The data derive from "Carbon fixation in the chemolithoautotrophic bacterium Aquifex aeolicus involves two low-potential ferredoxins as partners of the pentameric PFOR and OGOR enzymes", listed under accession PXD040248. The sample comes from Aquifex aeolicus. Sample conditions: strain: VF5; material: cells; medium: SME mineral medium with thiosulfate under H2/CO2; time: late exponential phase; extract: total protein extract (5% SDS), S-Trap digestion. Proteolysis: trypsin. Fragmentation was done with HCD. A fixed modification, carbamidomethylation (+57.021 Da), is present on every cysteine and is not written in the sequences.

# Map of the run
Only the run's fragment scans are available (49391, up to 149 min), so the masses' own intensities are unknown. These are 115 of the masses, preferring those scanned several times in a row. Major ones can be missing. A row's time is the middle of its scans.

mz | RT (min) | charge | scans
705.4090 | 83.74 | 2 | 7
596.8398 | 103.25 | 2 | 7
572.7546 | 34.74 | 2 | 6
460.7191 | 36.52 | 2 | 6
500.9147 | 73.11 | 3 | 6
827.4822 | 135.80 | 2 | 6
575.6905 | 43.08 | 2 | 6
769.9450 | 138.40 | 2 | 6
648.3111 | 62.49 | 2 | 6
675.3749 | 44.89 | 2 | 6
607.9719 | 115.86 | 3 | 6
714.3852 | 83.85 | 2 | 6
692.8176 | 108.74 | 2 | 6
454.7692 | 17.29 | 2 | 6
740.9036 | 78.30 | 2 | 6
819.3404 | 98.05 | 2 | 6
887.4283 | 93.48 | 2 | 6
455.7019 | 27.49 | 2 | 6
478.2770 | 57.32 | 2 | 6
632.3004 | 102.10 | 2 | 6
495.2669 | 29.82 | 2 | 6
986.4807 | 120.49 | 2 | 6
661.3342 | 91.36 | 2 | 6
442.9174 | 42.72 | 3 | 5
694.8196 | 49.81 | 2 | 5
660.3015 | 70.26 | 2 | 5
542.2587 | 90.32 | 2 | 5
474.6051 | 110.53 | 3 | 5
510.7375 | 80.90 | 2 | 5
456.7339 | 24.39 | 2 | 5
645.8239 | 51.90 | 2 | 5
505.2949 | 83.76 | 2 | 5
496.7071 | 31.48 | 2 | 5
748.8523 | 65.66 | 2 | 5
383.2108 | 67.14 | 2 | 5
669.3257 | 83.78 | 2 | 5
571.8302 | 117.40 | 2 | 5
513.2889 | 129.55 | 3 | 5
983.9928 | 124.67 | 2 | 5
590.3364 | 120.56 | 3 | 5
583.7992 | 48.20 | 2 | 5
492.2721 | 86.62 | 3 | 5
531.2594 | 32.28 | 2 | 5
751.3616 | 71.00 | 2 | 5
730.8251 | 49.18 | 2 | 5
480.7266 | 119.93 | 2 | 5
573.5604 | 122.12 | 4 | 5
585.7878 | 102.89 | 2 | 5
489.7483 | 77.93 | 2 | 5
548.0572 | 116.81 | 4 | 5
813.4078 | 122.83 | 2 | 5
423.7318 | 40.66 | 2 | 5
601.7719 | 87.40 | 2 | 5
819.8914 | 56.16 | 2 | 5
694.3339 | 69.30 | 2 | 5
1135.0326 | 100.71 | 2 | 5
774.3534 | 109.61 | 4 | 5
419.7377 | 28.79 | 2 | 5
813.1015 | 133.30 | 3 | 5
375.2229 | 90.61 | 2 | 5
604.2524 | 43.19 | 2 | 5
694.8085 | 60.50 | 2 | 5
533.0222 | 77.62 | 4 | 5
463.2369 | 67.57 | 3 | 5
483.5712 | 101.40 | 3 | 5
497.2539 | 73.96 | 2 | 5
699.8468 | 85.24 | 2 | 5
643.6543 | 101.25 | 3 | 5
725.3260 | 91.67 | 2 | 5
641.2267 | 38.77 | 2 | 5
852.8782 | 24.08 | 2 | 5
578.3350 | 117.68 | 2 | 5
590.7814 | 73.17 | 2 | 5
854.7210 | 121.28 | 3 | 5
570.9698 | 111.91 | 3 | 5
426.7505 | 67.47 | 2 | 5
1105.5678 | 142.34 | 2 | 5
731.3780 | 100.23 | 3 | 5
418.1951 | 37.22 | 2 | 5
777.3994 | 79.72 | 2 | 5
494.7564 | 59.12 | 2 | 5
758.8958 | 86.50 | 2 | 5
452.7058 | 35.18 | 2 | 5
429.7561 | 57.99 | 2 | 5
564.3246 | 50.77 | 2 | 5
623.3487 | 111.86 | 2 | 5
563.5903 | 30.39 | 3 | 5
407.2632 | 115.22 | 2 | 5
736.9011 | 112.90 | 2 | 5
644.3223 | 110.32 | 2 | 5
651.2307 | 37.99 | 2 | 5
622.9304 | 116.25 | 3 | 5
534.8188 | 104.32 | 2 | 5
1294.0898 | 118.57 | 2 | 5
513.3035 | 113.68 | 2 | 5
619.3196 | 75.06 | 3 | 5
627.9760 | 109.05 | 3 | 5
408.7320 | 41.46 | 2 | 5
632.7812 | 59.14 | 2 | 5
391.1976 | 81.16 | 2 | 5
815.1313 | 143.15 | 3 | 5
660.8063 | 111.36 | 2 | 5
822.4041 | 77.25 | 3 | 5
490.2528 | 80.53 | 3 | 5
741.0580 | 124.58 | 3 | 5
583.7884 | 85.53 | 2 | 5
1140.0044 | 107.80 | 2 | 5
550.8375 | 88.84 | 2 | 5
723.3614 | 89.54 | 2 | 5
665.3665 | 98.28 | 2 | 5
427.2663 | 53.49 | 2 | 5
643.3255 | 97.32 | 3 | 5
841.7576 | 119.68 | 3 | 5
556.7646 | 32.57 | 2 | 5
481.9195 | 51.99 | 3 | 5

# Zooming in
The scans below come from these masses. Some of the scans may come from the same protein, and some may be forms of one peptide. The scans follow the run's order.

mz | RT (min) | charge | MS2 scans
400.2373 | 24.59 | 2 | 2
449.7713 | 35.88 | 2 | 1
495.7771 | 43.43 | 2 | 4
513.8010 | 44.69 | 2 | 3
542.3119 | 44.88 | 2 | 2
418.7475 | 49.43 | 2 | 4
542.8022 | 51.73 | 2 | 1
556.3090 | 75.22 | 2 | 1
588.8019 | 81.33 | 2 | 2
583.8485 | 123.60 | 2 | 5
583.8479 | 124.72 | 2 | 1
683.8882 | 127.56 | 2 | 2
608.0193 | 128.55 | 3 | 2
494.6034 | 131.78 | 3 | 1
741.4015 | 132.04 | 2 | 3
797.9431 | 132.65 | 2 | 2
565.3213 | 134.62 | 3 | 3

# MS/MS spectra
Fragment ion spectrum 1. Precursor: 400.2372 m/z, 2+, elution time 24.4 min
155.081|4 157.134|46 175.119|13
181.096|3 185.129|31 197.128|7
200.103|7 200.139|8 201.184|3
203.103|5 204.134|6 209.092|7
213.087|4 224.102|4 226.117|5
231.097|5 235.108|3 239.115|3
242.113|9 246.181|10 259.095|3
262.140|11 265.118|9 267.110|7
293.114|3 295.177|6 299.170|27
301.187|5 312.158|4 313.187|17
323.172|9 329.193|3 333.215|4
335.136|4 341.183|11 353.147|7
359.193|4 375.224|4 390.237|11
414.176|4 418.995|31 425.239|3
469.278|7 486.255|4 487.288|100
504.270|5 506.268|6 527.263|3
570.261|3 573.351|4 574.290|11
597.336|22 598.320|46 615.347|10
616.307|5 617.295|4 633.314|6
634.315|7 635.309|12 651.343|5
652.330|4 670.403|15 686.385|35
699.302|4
What it could be:
- LAQPGSVK (99%)
Source protein: Elongation factor Tu (tufA, O66429)
What each peak is: 155.081 (internal PG), 157.134 (a_2), 185.129 (b_2), 200.103 (internal AQ), 224.102 (internal PGS-H2O), 226.117 (internal QP), 242.113 (internal PGS), 246.181 (y_2), 295.177 (b_3-H2O), 299.170 (y_6-H2O^2), 313.187 (b_3), 333.215 (y_3), 341.183 (internal PGSV), 390.237 (y_4), 469.278 (y_5-H2O), 487.288 (y_5), 597.336 (y_6-H2O), 598.320 (y_6-NH3), 615.347 (y_6), 686.385 (y_7)

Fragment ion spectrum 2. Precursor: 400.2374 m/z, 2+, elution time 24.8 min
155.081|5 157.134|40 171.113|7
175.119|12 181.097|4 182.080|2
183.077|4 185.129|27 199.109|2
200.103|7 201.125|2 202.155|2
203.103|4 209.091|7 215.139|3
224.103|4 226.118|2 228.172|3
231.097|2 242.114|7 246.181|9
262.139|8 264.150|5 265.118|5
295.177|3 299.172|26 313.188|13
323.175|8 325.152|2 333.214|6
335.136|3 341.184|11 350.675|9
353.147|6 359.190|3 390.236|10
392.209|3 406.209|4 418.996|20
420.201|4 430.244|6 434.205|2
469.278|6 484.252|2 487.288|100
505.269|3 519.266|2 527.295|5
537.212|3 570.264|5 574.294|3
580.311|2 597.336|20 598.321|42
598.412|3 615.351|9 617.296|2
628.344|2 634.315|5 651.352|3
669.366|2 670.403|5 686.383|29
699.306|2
Same precursor as scan 1 and at about the same time. Shared peaks include that scan's b_2, b_3, y_2, y_3, y_4, y_5, y_6 and y_7.
What it could be:
- LAQPGSVK (99%)
Source protein: Elongation factor Tu (tufA, O66429)
What each peak is: 155.081 (internal PG), 157.134 (a_2), 185.129 (b_2), 200.103 (internal AQ), 224.103 (internal PGS-H2O), 226.118 (internal QP), 228.172 (y_2-H2O), 242.114 (internal PGS), 246.181 (y_2), 295.177 (b_3-H2O), 299.172 (y_6-H2O^2), 313.188 (b_3), 333.214 (y_3), 341.184 (internal PGSV), 390.236 (y_4), 469.278 (y_5-H2O), 487.288 (y_5), 597.336 (y_6-H2O), 598.321 (y_6-NH3), 615.351 (y_6), 686.383 (y_7)

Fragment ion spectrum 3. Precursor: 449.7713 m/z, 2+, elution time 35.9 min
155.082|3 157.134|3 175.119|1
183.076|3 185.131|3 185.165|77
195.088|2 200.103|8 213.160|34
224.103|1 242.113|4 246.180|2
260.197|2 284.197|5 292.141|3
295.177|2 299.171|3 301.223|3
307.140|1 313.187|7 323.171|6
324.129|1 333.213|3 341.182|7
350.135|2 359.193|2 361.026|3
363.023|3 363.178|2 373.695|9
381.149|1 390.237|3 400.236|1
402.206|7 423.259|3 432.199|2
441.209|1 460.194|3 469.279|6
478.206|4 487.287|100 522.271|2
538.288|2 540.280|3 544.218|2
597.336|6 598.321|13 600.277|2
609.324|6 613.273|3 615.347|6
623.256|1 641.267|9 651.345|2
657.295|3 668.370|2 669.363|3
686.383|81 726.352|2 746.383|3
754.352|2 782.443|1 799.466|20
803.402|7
Compared with scan 2, the neutral mass is about 99.07 Da heavier. Shared peaks include that scan's y_2, y_3, y_4, y_5, y_6 and y_7. Moved by the same mass: that scan's b_2 to 284.197 (b_3 here).
What it could be:
- VLAQPGSVK (99%)
Source protein: Elongation factor Tu (tufA, O66429)
What each peak is: 155.082 (internal PG), 185.165 (a_2), 200.103 (internal AQ), 213.160 (b_2), 224.103 (internal PGS-H2O), 242.113 (internal PGS), 246.180 (y_2), 284.197 (b_3), 299.171 (y_6-H2O^2), 313.187 (internal LAQ), 333.213 (y_3), 341.182 (internal PGSV), 390.237 (y_4), 400.236 (y_8^2), 469.279 (y_5-H2O), 487.287 (y_5), 597.336 (y_6-H2O), 598.321 (y_6-NH3), 615.347 (y_6), 668.370 (y_7-H2O), 669.363 (y_7-NH3), 686.383 (y_7), 782.443 (y_8-NH3), 799.466 (y_8)

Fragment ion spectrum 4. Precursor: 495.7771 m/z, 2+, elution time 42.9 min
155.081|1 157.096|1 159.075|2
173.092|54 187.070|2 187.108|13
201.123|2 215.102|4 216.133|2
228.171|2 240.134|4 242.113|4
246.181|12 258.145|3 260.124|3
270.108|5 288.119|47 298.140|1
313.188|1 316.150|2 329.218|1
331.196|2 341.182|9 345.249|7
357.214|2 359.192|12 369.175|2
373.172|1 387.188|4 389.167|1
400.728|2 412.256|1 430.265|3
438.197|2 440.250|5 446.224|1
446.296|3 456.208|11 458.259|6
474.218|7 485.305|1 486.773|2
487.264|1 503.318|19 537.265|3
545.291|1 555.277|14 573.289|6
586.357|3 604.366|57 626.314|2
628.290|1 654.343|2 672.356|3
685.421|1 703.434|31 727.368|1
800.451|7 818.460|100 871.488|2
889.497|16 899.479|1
What it could be:
- TADVTGTVVK (99%)
Source protein: Elongation factor Tu (tufA, O66429)
What each peak is: 155.081 (b_2-H2O), 159.075 (internal TG), 173.092 (b_2), 187.070 (internal AD), 187.108 (internal DV-CO), 201.123 (internal VT), 215.102 (internal DV), 228.171 (y_2-H2O), 240.134 (internal VTG-H2O), 246.181 (y_2), 258.145 (internal VTG), 260.124 (a_3), 270.108 (b_3-H2O), 288.119 (b_3), 298.140 (internal DVT-H2O), 316.150 (internal DVT), 345.249 (y_3), 357.214 (internal GTVV), 359.192 (a_4), 369.175 (b_4-H2O), 373.172 (internal DVTG), 387.188 (b_4), 400.728 (y_8-H2O^2), 446.296 (y_4), 485.305 (y_5-H2O), 486.773 (parent-H2O^2), 487.264 (parent-NH3^2), 503.318 (y_5), 586.357 (y_6-H2O), 604.366 (y_6), 628.290 (b_7-H2O), 685.421 (y_7-H2O), 703.434 (y_7), 727.368 (b_8-H2O), 800.451 (y_8-H2O), 818.460 (y_8), 871.488 (y_9-H2O), 889.497 (y_9)

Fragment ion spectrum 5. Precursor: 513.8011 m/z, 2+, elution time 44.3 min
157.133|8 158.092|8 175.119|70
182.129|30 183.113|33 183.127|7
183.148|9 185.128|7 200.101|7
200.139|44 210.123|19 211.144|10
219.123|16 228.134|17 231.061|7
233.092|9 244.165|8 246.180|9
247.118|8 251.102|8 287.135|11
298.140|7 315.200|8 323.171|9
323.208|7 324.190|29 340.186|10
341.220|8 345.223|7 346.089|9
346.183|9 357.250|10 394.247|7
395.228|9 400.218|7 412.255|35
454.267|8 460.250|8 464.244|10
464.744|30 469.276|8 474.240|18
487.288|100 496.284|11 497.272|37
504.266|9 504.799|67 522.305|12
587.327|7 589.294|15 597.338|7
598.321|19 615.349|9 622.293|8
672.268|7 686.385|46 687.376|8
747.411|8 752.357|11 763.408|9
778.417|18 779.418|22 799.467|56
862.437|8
Compared with scan 3, the neutral mass is about 128.06 Da heavier. Recurring here: scan 3's y_2, y_5, y_6, y_7 and y_8. Shifted by that mass: that scan's b_2 to 341.220 (b_3 here), b_3 to 412.255 (b_4 here).
What it could be:
- QVLAQPGSVK (99%)
Source protein: Elongation factor Tu (tufA, O66429)
What each peak is: 157.133 (internal LA-CO), 185.128 (internal LA), 200.101 (internal AQ), 200.139 (a_2), 210.123 (b_2-H2O), 228.134 (b_2), 246.180 (y_2), 315.200 (y_3-H2O), 323.208 (b_3-H2O), 324.190 (b_3-NH3), 341.220 (b_3), 394.247 (b_4-H2O), 395.228 (b_4-NH3), 412.255 (b_4), 469.276 (y_5-H2O), 487.288 (y_5), 504.799 (parent-H2O^2), 522.305 (b_5-H2O), 597.338 (y_6-H2O), 598.321 (y_6-NH3), 615.349 (y_6), 686.385 (y_7), 763.408 (b_8-H2O), 799.467 (y_8)

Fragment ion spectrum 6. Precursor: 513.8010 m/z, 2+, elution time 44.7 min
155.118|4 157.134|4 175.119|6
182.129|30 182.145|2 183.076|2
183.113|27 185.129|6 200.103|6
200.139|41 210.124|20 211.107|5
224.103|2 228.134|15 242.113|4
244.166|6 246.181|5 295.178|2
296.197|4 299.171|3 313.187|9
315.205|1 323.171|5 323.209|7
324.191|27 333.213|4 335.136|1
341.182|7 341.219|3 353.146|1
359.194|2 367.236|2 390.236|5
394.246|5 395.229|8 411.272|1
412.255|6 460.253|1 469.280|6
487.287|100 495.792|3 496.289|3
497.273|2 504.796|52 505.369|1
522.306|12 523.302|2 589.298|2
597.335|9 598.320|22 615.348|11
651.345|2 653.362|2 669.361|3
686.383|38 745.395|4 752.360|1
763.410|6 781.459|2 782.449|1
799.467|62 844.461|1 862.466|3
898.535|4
Same precursor as scan 5 and at about the same time. Recurring here: that scan's b_2, b_3, b_4, y_2, y_5, y_6, y_7 and y_8.
What it could be:
- QVLAQPGSVK (99%)
Source protein: Elongation factor Tu (tufA, O66429)
What each peak is: 157.134 (internal LA-CO), 185.129 (internal LA), 200.103 (internal AQ), 200.139 (a_2), 210.124 (b_2-H2O), 211.107 (b_2-NH3), 224.103 (internal PGS-H2O), 228.134 (b_2), 242.113 (internal PGS), 246.181 (y_2), 299.171 (y_6-H2O^2), 313.187 (internal LAQ), 315.205 (y_3-H2O), 323.209 (b_3-H2O), 324.191 (b_3-NH3), 333.213 (y_3), 341.182 (internal PGSV), 341.219 (b_3), 390.236 (y_4), 394.246 (b_4-H2O), 395.229 (b_4-NH3), 412.255 (b_4), 469.280 (y_5-H2O), 487.287 (y_5), 504.796 (parent-H2O^2), 522.306 (b_5-H2O), 597.335 (y_6-H2O), 598.320 (y_6-NH3), 615.348 (y_6), 669.361 (y_7-NH3), 686.383 (y_7), 763.410 (b_8-H2O), 781.459 (y_8-H2O), 799.467 (y_8), 898.535 (y_9)

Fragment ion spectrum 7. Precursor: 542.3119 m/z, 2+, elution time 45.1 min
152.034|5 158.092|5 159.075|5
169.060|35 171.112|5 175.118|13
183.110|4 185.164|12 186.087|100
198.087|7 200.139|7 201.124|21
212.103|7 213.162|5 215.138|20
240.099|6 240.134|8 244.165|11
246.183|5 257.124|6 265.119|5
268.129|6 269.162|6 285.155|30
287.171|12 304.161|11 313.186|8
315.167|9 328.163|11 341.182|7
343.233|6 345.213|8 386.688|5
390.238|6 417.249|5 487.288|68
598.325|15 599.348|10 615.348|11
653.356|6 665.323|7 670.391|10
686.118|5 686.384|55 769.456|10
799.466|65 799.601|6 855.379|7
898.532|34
Against scan 5, the neutral mass is about 57.02 Da heavier. Recurring here: that scan's y_2, y_5, y_6, y_7 and y_8. Moved by the same mass: that scan's b_2 to 285.155 (b_3 here).
What it could be:
- GQVLAQPGSVK (99%)
Source protein: Elongation factor Tu (tufA, O66429)
What each peak is: 158.092 (a_2), 169.060 (b_2-NH3), 185.164 (internal VL-CO), 186.087 (b_2), 213.162 (internal VL), 246.183 (y_2), 268.129 (b_3-NH3), 285.155 (b_3), 313.186 (internal LAQ), 341.182 (internal PGSV), 390.238 (y_4), 487.288 (y_5), 598.325 (y_6-NH3), 615.348 (y_6), 686.384 (y_7), 799.466 (y_8), 898.532 (y_9)

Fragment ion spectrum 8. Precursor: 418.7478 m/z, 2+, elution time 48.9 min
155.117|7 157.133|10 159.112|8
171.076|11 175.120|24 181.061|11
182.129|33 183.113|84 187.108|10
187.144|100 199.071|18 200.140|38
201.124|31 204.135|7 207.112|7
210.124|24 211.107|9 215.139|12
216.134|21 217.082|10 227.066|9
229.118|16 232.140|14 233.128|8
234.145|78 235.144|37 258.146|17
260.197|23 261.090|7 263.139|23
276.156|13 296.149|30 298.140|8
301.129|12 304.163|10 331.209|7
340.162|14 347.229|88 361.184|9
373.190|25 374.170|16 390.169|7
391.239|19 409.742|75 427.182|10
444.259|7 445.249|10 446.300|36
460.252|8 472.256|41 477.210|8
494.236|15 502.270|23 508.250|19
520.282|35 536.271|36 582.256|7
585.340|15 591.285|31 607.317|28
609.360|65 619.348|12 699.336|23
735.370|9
What it could be:
- QVYVLSK (98%)
Source protein: Elongation factor Tu (tufA, O66429)
What each peak is: 200.140 (a_2), 210.124 (b_2-H2O), 211.107 (b_2-NH3), 215.139 (y_4-NH3^2), 216.134 (y_2-H2O), 234.145 (y_2), 347.229 (y_3), 373.190 (b_3-H2O), 374.170 (b_3-NH3), 409.742 (parent-H2O^2), 446.300 (y_4), 472.256 (b_4-H2O), 585.340 (b_5-H2O), 609.360 (y_5)

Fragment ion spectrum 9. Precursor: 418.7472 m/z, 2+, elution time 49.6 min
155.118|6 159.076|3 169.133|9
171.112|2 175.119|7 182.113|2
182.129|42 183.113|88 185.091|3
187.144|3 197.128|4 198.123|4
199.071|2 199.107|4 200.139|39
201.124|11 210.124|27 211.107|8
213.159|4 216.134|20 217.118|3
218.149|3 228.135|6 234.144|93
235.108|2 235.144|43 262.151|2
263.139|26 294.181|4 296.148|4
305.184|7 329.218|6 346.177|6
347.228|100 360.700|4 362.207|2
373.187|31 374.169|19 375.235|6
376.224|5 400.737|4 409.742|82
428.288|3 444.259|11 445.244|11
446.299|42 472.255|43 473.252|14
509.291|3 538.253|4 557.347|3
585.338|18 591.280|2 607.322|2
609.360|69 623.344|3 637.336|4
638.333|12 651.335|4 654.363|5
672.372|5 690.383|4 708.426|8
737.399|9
The same precursor as scan 8. Shared peaks include that scan's y_2, y_3, y_4 and y_5.
What it could be:
- QVYVLSK (99%)
Source protein: Elongation factor Tu (tufA, O66429)
What each peak is: 183.113 (internal LS-H2O), 200.139 (a_2), 201.124 (internal LS), 210.124 (b_2-H2O), 211.107 (b_2-NH3), 213.159 (internal VL), 216.134 (y_2-H2O), 217.118 (y_2-NH3), 228.135 (b_2), 234.144 (y_2), 235.144 (internal VY-CO), 263.139 (internal VY), 305.184 (y_5^2), 329.218 (y_3-H2O), 347.228 (y_3), 362.207 (internal VYV), 373.187 (b_3-H2O), 374.169 (b_3-NH3), 376.224 (internal YVL), 409.742 (parent-H2O^2), 428.288 (y_4-H2O), 446.299 (y_4), 472.255 (b_4-H2O), 585.338 (b_5-H2O), 609.360 (y_5), 672.372 (b_6-H2O), 690.383 (b_6), 708.426 (y_6)

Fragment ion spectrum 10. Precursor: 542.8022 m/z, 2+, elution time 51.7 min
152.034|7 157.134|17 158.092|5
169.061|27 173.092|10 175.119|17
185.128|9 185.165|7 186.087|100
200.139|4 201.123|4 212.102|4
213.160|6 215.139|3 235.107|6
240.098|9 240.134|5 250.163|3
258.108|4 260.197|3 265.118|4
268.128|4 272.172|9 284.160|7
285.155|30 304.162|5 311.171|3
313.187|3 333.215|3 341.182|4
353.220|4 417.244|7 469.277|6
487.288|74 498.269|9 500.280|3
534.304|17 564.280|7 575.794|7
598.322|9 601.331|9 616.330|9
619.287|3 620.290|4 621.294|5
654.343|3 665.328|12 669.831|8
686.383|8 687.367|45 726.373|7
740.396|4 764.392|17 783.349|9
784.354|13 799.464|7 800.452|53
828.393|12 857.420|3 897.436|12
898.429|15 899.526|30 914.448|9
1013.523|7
Relative to scan 7, the neutral mass is about 0.98 Da heavier. Recurring here: that scan's b_2, b_3 and y_5. Moved by the same mass: scan 7's y_6 to 616.330, y_7 to 687.367, y_8 to 800.452, y_9 to 899.526.
What it could be:
- GQVLAQ(+0.98)PGSVK (99%)
Source protein: Elongation factor Tu (tufA, O66429)
What each peak is: 157.134 (internal LA-CO), 158.092 (a_2), 169.061 (b_2-NH3), 185.128 (internal LA), 185.165 (internal VL-CO), 186.087 (b_2), 213.160 (internal VL), 268.128 (b_3-NH3), 285.155 (b_3), 333.215 (y_3), 341.182 (internal PGSV), 469.277 (b_5), 487.288 (y_5), 598.322 (b_6), 616.330 (y_6), 687.367 (y_7), 800.452 (y_8), 899.526 (y_9)

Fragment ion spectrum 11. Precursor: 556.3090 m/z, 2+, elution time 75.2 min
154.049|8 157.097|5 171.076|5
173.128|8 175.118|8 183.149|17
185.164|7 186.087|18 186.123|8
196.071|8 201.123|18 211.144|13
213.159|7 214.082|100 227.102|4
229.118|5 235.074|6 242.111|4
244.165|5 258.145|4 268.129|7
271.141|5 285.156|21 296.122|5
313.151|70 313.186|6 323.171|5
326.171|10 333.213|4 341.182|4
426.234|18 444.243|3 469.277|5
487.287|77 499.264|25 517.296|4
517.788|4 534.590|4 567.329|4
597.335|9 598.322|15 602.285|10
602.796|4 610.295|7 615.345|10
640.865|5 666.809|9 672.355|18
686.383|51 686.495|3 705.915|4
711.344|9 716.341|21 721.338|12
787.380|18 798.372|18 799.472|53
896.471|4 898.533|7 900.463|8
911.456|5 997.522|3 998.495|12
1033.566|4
Relative to scan 7, this peptide measures about 27.99 Da heavier. Recurring here: that scan's y_5, y_6, y_7, y_8 and y_9. Shifted by that mass: scan 7's b_2 to 214.082, b_3 to 313.151.
What it could be:
- (+27.99)-GQVLAQPGSVK (85%)
Source protein: Elongation factor Tu (tufA, O66429)
What each peak is: 185.164 (internal VL-CO), 186.087 (a_2), 196.071 (b_2-H2O), 213.159 (internal VL), 214.082 (b_2), 242.111 (internal PGS), 285.156 (a_3), 296.122 (b_3-NH3), 313.151 (b_3), 313.186 (internal LAQ), 333.213 (y_3), 341.182 (internal PGSV), 426.234 (b_4), 469.277 (y_5-H2O), 487.287 (y_5), 597.335 (y_6-H2O), 598.322 (y_6-NH3), 615.345 (y_6), 686.383 (y_7), 799.472 (y_8), 898.533 (y_9)

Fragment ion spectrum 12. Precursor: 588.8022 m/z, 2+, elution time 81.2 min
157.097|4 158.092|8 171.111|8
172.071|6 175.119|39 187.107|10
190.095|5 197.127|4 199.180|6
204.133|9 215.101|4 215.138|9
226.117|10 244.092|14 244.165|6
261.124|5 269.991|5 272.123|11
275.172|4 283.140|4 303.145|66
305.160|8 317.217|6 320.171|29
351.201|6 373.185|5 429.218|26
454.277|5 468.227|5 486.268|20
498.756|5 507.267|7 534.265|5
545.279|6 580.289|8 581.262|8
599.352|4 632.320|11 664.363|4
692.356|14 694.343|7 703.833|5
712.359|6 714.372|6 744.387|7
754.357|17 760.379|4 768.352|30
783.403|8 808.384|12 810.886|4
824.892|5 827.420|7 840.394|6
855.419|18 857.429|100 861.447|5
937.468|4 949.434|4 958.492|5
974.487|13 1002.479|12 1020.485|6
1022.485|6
What it could be:
- YRPQFYFR (99%)
Source protein: Elongation factor Tu (tufA, O66429)
What each peak is: 158.092 (y_1-NH3), 175.119 (y_1), 226.117 (internal PQ), 303.145 (b_2-NH3), 305.160 (y_2-NH3), 320.171 (b_2), 373.185 (internal PQF), 429.218 (y_6^2), 468.227 (y_3-NH3), 498.756 (y_7-NH3^2), 507.267 (y_7^2), 545.279 (b_4), 580.289 (parent-NH3^2), 632.320 (y_4), 692.356 (b_5), 760.379 (y_5), 827.420 (a_6), 840.394 (y_6-NH3), 855.419 (b_6), 857.429 (y_6), 974.487 (a_7), 1002.479 (b_7)

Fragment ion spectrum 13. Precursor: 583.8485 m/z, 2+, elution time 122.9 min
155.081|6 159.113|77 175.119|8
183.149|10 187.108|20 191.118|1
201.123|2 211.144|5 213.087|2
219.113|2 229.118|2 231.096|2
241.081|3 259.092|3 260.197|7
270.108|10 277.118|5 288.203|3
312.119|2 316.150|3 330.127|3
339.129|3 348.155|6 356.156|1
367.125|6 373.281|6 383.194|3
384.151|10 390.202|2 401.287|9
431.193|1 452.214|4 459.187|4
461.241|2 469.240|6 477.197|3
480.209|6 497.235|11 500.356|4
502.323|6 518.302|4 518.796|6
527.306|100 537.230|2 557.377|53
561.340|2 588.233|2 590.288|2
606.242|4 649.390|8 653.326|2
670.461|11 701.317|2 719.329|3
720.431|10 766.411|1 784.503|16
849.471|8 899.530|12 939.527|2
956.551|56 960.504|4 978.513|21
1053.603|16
What it could be:
- LPGDNIGVLLR (99%)
Source protein: Elongation factor Tu (tufA, O66429)
What each peak is: 155.081 (internal PG), 175.119 (y_1), 183.149 (a_2), 211.144 (b_2), 270.108 (internal PGD), 288.203 (y_2), 383.194 (b_4), 384.151 (internal PGDN), 401.287 (y_3), 469.240 (a_5), 480.209 (b_5-NH3), 497.235 (b_5), 500.356 (y_4), 518.302 (y_10-H2O^2), 518.796 (y_10-NH3^2), 527.306 (y_10^2), 557.377 (y_5), 670.461 (y_6), 766.411 (b_8), 784.503 (y_7), 899.530 (y_8), 939.527 (y_9-NH3), 956.551 (y_9), 1053.603 (y_10)

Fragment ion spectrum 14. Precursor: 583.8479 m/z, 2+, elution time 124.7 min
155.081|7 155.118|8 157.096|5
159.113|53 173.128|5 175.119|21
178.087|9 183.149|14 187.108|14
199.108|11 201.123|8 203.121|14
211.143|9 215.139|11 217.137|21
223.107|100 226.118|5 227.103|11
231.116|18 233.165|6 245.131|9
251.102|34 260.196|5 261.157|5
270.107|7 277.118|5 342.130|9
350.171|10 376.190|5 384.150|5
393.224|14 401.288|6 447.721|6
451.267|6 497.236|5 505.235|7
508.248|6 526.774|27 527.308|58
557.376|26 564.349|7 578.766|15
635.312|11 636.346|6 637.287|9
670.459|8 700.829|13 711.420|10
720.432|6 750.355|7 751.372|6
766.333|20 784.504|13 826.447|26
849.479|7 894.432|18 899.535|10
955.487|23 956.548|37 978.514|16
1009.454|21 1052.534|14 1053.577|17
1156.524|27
The same precursor as scan 13, but 2 min later. Shared peaks include scan 13's y_1, y_3, y_5, y_6, y_7, y_8, y_9 and y_10^2.
What it could be:
- LPGDNIGVLLR (99%)
Source protein: Elongation factor Tu (tufA, O66429)
What each peak is: 175.119 (y_1), 183.149 (a_2), 211.143 (b_2), 270.107 (internal PGD), 384.150 (internal PGDN), 401.288 (y_3), 497.236 (b_5), 527.308 (y_10^2), 557.376 (y_5), 670.459 (y_6), 784.504 (y_7), 899.535 (y_8), 956.548 (y_9)

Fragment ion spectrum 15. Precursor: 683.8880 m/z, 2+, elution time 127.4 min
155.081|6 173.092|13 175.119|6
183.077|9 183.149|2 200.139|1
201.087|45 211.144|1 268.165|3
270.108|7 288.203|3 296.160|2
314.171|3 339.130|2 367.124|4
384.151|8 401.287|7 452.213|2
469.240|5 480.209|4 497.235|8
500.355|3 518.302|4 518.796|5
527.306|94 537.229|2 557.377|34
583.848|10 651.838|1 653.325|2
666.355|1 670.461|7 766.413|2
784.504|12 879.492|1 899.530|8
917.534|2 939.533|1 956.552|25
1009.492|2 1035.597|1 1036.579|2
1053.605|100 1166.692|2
Against scan 13, this peptide measures about 200.08 Da heavier. The peaks in common include that scan's y_4, y_5, y_6, y_7, y_8, y_9, y_10 and y_10^2.
What it could be:
- EALPGDNIGVLLR (99%)
Source protein: Elongation factor Tu (tufA, O66429)
What each peak is: 155.081 (internal PG), 173.092 (a_2), 175.119 (y_1), 183.077 (b_2-H2O), 183.149 (internal LP-CO), 201.087 (b_2), 211.144 (internal LP), 268.165 (internal LPG), 270.108 (internal PGD), 288.203 (y_2), 296.160 (b_3-H2O), 314.171 (b_3), 384.151 (internal PGDN), 401.287 (y_3), 497.235 (internal PGDNI), 500.355 (y_4), 518.302 (y_10-H2O^2), 518.796 (y_10-NH3^2), 527.306 (y_10^2), 557.377 (y_5), 583.848 (y_11^2), 670.461 (y_6), 784.504 (y_7), 899.530 (y_8), 939.533 (y_9-NH3), 956.552 (y_9), 1035.597 (y_10-H2O), 1036.579 (y_10-NH3), 1053.605 (y_10), 1166.692 (y_11)

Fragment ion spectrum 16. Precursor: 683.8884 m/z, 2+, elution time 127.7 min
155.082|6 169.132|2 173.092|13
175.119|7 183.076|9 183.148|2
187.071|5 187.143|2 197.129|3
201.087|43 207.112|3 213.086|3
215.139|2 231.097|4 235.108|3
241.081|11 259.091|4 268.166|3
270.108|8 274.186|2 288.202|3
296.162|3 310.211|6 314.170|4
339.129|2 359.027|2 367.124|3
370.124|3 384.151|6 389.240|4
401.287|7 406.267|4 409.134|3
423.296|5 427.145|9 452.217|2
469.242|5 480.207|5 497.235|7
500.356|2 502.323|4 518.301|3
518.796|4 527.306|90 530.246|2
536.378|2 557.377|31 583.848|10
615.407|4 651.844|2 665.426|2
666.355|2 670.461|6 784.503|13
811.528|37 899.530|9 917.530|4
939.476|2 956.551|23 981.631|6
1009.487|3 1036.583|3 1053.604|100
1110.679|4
Same precursor as scan 15 and at about the same time. The peaks in common include that scan's y_5, y_6, y_7, y_8, y_9, y_10, y_10^2 and y_11^2.
What it could be:
- EALPGDNIGVLLR (99%)
Source protein: Elongation factor Tu (tufA, O66429)
What each peak is: 155.082 (internal PG), 173.092 (a_2), 175.119 (y_1), 183.076 (b_2-H2O), 201.087 (b_2), 268.166 (internal LPG), 270.108 (internal PGD), 288.202 (y_2), 296.162 (b_3-H2O), 314.170 (b_3), 384.151 (internal PGDN), 401.287 (y_3), 497.235 (internal PGDNI), 500.356 (y_4), 518.301 (y_10-H2O^2), 518.796 (y_10-NH3^2), 527.306 (y_10^2), 557.377 (y_5), 583.848 (y_11^2), 670.461 (y_6), 784.503 (y_7), 899.530 (y_8), 956.551 (y_9), 1036.583 (y_10-NH3), 1053.604 (y_10)

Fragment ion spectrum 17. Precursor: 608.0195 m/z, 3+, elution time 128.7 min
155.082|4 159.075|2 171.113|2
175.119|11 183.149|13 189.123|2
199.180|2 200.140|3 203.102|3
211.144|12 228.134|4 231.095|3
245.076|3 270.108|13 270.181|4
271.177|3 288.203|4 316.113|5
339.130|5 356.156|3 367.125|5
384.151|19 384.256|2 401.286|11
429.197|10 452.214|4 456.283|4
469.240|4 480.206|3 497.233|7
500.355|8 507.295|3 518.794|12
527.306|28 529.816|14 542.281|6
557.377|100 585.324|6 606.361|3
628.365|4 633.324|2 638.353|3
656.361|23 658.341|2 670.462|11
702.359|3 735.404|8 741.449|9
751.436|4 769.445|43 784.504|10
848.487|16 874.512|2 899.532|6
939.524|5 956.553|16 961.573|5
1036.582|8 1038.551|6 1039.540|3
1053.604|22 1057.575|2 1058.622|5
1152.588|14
Relative to scan 16, the neutral mass is about 455.27 Da heavier. The peaks in common include that scan's y_4, y_5, y_6, y_7, y_8, y_9, y_10 and y_10^2. Moved by the same mass: that scan's b_2 to 656.361 (b_6 here), b_3 to 769.445 (b_7 here).
What it could be:
- KVLDEALPGDNIGVLLR (99%)
Source protein: Elongation factor Tu (tufA, O66429)
What each peak is: 155.082 (internal PG), 171.113 (internal IG), 175.119 (y_1), 200.140 (internal NI-CO), 211.144 (b_2-NH3), 228.134 (internal NI), 245.076 (internal DE), 270.108 (internal PGD), 270.181 (internal IGV), 271.177 (y_2-NH3), 288.203 (y_2), 316.113 (internal DEA), 384.151 (internal PGDN), 384.256 (y_3-NH3), 401.286 (y_3), 429.197 (internal LDEA), 456.283 (b_4), 497.233 (internal PGDNI), 500.355 (y_4), 518.794 (y_10-NH3^2), 527.306 (y_10^2), 557.377 (y_5), 585.324 (b_5), 628.365 (a_6), 638.353 (b_6-H2O), 656.361 (b_6), 670.462 (y_6), 741.449 (a_7), 751.436 (b_7-H2O), 769.445 (b_7), 784.504 (y_7), 848.487 (b_8-H2O), 899.532 (y_8), 939.524 (y_9-NH3), 956.553 (y_9), 1036.582 (y_10-NH3), 1038.551 (b_10), 1053.604 (y_10), 1152.588 (b_11)

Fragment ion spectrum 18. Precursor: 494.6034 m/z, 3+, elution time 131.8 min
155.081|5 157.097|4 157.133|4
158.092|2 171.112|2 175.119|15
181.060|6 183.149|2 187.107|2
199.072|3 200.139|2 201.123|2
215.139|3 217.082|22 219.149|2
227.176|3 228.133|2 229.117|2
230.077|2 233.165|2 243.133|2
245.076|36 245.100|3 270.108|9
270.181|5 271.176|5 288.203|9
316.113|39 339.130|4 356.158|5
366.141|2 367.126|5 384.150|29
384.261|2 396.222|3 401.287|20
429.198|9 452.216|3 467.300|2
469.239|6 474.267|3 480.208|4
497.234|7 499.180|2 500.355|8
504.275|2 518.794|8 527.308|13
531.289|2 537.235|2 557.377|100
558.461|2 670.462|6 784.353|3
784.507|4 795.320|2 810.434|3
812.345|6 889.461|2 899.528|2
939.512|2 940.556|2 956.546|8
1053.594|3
Against scan 16, this peptide measures about 115.03 Da heavier. Shared peaks include scan 16's y_4, y_5, y_6, y_7, y_8, y_9, y_10 and y_10^2. Shifted by that mass: that scan's b_2 to 316.113 (b_3 here), b_3 to 429.198 (b_4 here).
What it could be:
- DEALPGDNIGVLLR (99%)
Source protein: Elongation factor Tu (tufA, O66429)
What each peak is: 155.081 (internal PG), 157.097 (internal GV), 158.092 (y_1-NH3), 171.112 (internal IG), 175.119 (y_1), 200.139 (internal NI-CO), 217.082 (a_2), 227.176 (internal LL), 228.133 (internal NI), 230.077 (internal DN), 245.076 (b_2), 270.108 (internal PGD), 270.181 (internal IGV), 271.176 (y_2-NH3), 288.203 (y_2), 316.113 (b_3), 384.150 (internal PGDN), 384.261 (y_3-NH3), 401.287 (y_3), 429.198 (b_4), 497.234 (internal PGDNI), 500.355 (y_4), 518.794 (y_10-NH3^2), 527.308 (y_10^2), 557.377 (y_5), 670.462 (y_6), 784.507 (y_7), 795.320 (b_8-NH3), 812.345 (b_8), 899.528 (y_8), 956.546 (y_9), 1053.594 (y_10)

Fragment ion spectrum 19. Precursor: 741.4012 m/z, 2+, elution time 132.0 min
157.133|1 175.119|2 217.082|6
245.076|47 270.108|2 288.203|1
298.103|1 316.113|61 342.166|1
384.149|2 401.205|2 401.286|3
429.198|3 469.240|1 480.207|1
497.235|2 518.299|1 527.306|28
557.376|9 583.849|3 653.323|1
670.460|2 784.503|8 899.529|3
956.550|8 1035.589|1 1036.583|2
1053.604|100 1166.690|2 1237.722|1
The same neutral mass as scan 18, in a different charge state and at about the same time. The peaks in common include scan 18's y_3, y_5, y_6, y_7, y_8, y_9, y_10 and y_10^2.
What it could be:
- DEALPGDNIGVLLR (99%)
Source protein: Elongation factor Tu (tufA, O66429)
What each peak is: 175.119 (y_1), 217.082 (a_2), 245.076 (b_2), 270.108 (internal PGD), 288.203 (y_2), 298.103 (b_3-H2O), 316.113 (b_3), 384.149 (internal PGDN), 401.205 (a_4), 401.286 (y_3), 429.198 (b_4), 497.235 (internal PGDNI), 518.299 (y_10-H2O^2), 527.306 (y_10^2), 557.376 (y_5), 583.849 (y_11^2), 670.460 (y_6), 784.503 (y_7), 899.529 (y_8), 956.550 (y_9), 1035.589 (y_10-H2O), 1036.583 (y_10-NH3), 1053.604 (y_10), 1166.690 (y_11), 1237.722 (y_12)

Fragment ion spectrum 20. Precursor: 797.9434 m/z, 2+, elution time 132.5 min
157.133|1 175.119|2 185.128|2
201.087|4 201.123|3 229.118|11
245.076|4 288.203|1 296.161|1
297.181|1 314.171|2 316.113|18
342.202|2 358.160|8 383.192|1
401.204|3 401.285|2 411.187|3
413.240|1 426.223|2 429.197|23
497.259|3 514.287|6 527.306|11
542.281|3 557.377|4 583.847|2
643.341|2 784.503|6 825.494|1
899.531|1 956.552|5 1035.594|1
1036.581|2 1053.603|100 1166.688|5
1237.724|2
Compared with scan 18, this peptide measures about 113.08 Da heavier. Recurring here: that scan's y_2, y_3, y_5, y_7, y_8, y_9, y_10 and y_10^2. Moved by the same mass: scan 18's b_2 to 358.160 (b_3 here), b_3 to 429.197 (b_4 here), b_4 to 542.281 (b_5 here).
What it could be:
- LDEALPGDNIGVLLR (99%)
Source protein: Elongation factor Tu (tufA, O66429)
What each peak is: 157.133 (internal AL-CO), 175.119 (y_1), 185.128 (internal AL), 201.087 (internal EA), 201.123 (a_2), 229.118 (b_2), 245.076 (internal DE), 288.203 (y_2), 296.161 (internal EAL-H2O), 314.171 (internal EAL), 316.113 (internal DEA), 358.160 (b_3), 383.192 (internal LPGD), 401.204 (a_4), 401.285 (y_3), 411.187 (b_4-H2O), 429.197 (b_4), 514.287 (a_5), 527.306 (y_10^2), 542.281 (b_5), 557.377 (y_5), 583.847 (y_11^2), 784.503 (y_7), 899.531 (y_8), 956.552 (y_9), 1035.594 (y_10-H2O), 1036.581 (y_10-NH3), 1053.603 (y_10), 1166.688 (y_11), 1237.724 (y_12)

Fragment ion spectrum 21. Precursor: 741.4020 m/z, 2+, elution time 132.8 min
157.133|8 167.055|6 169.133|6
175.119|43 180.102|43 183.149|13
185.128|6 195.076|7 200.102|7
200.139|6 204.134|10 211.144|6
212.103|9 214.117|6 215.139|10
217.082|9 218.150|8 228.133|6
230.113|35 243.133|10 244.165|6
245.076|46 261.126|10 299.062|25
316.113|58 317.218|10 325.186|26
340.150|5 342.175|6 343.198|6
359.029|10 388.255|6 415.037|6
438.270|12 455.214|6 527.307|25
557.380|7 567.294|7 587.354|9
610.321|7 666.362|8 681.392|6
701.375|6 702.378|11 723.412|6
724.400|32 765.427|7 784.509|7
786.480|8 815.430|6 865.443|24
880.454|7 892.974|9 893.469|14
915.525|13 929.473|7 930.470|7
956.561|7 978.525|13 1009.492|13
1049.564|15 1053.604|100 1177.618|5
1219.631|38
Same neutral mass as scan 18, at another charge. Recurring here: scan 18's b_2, b_3, y_1, y_5, y_7, y_9, y_10 and y_10^2.
What it could be:
- DEALPGDNIGVLLR (99%)
Source protein: Elongation factor Tu (tufA, O66429)
What each peak is: 175.119 (y_1), 217.082 (a_2), 245.076 (b_2), 316.113 (b_3), 527.307 (y_10^2), 557.380 (y_5), 784.509 (y_7), 956.561 (y_9), 1053.604 (y_10)

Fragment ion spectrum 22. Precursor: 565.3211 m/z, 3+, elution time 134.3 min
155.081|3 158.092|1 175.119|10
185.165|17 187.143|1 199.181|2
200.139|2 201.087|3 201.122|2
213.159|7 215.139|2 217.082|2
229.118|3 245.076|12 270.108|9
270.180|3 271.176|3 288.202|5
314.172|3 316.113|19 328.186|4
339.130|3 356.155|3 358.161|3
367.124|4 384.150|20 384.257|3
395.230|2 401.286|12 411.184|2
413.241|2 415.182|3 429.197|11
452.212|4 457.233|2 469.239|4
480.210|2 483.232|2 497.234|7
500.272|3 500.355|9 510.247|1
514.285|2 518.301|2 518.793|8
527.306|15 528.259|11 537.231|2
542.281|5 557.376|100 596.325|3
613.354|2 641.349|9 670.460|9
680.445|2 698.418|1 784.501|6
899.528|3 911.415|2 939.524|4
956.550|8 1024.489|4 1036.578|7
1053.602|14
Relative to scan 20, this peptide measures about 99.07 Da heavier. The peaks in common include scan 20's y_2, y_3, y_5, y_7, y_8, y_9, y_10 and y_10^2. Shifted by that mass: that scan's b_2 to 328.186 (b_3 here), b_3 to 457.233 (b_4 here), b_5 to 641.349 (b_6 here).
What it could be:
- VLDEALPGDNIGVLLR (99%)
Source protein: Elongation factor Tu (tufA, O66429)
What each peak is: 155.081 (internal PG), 158.092 (y_1-NH3), 175.119 (y_1), 185.165 (a_2), 201.087 (internal EA), 201.122 (internal LD-CO), 213.159 (b_2), 217.082 (internal DE-CO), 229.118 (internal LD), 245.076 (internal DE), 270.108 (internal PGD), 270.180 (internal IGV), 271.176 (y_2-NH3), 288.202 (y_2), 314.172 (internal EAL), 316.113 (internal DEA), 328.186 (b_3), 358.161 (internal LDE), 384.150 (internal PGDN), 384.257 (y_3-NH3), 401.286 (y_3), 429.197 (internal LDEA), 457.233 (b_4), 497.234 (internal PGDNI), 500.355 (y_4), 518.301 (y_10-H2O^2), 518.793 (y_10-NH3^2), 527.306 (y_10^2), 557.376 (y_5), 613.354 (a_6), 641.349 (b_6), 670.460 (y_6), 784.501 (y_7), 899.528 (y_8), 939.524 (y_9-NH3), 956.550 (y_9), 1024.489 (b_10), 1036.578 (y_10-NH3), 1053.602 (y_10)

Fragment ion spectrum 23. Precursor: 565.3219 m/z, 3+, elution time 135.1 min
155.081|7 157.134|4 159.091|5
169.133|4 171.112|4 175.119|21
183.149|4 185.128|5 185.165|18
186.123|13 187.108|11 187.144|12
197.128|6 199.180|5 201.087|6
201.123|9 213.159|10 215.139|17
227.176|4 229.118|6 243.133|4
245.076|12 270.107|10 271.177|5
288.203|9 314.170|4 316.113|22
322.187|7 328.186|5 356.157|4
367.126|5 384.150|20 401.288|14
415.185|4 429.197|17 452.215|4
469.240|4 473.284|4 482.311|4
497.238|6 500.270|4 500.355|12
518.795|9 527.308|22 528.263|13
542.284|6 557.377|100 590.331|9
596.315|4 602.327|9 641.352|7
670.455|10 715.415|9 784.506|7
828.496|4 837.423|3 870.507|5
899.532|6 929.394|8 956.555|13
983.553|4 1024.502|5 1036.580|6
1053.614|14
Same precursor as scan 22. Shared peaks include scan 22's y_4, y_5, y_6, y_7, y_8, y_9, y_10 and y_10^2.
What it could be:
- VLDEALPGDNIGVLLR (99%)
Source protein: Elongation factor Tu (tufA, O66429)
What each peak is: 155.081 (internal PG), 157.134 (internal AL-CO), 171.112 (internal IG), 175.119 (y_1), 185.128 (internal AL), 185.165 (a_2), 199.180 (internal LL-CO), 201.087 (internal EA), 201.123 (internal LD-CO), 213.159 (b_2), 227.176 (internal LL), 229.118 (internal LD), 245.076 (internal DE), 270.107 (internal PGD), 271.177 (y_2-NH3), 288.203 (y_2), 314.170 (internal EAL), 316.113 (internal DEA), 328.186 (b_3), 384.150 (internal PGDN), 401.288 (y_3), 429.197 (internal LDEA), 497.238 (internal PGDNI), 500.270 (a_5), 500.355 (y_4), 518.795 (y_10-NH3^2), 527.308 (y_10^2), 528.263 (b_5), 557.377 (y_5), 641.352 (b_6), 670.455 (y_6), 784.506 (y_7), 899.532 (y_8), 956.555 (y_9), 1024.502 (b_10), 1036.580 (y_10-NH3), 1053.614 (y_10)

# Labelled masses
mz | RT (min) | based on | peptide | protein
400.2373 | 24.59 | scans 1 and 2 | LAQPGSVK | tufA
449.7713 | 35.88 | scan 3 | VLAQPGSVK | tufA
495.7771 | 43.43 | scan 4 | TADVTGTVVK | tufA
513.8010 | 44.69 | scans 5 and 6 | QVLAQPGSVK | tufA
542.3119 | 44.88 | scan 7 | GQVLAQPGSVK | tufA
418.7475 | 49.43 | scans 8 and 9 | QVYVLSK | tufA
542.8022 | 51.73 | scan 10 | GQVLAQ(+0.98)PGSVK | tufA
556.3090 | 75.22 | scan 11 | (+27.99)-GQVLAQPGSVK | tufA
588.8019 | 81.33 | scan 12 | YRPQFYFR | tufA
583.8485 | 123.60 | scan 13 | LPGDNIGVLLR | tufA
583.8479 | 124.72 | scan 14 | LPGDNIGVLLR | tufA
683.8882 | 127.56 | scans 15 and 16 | EALPGDNIGVLLR | tufA
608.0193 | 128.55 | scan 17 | KVLDEALPGDNIGVLLR | tufA
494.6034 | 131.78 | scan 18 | DEALPGDNIGVLLR | tufA
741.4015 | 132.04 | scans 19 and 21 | DEALPGDNIGVLLR | tufA
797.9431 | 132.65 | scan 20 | LDEALPGDNIGVLLR | tufA
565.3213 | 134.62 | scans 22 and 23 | VLDEALPGDNIGVLLR | tufA

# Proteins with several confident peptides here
- Scans 1, 2, 3, 4, 5, 6, 7, 8, 9, 10, 11, 12, 13, 14, 15, 16, 17, 18, 19, 20, 21, 22 and 23: 13 peptides of Elongation factor Tu (tufA, O66429). These scans cover residues 274-290, 300-310, 318-324 and 337-354 of its 405 residues.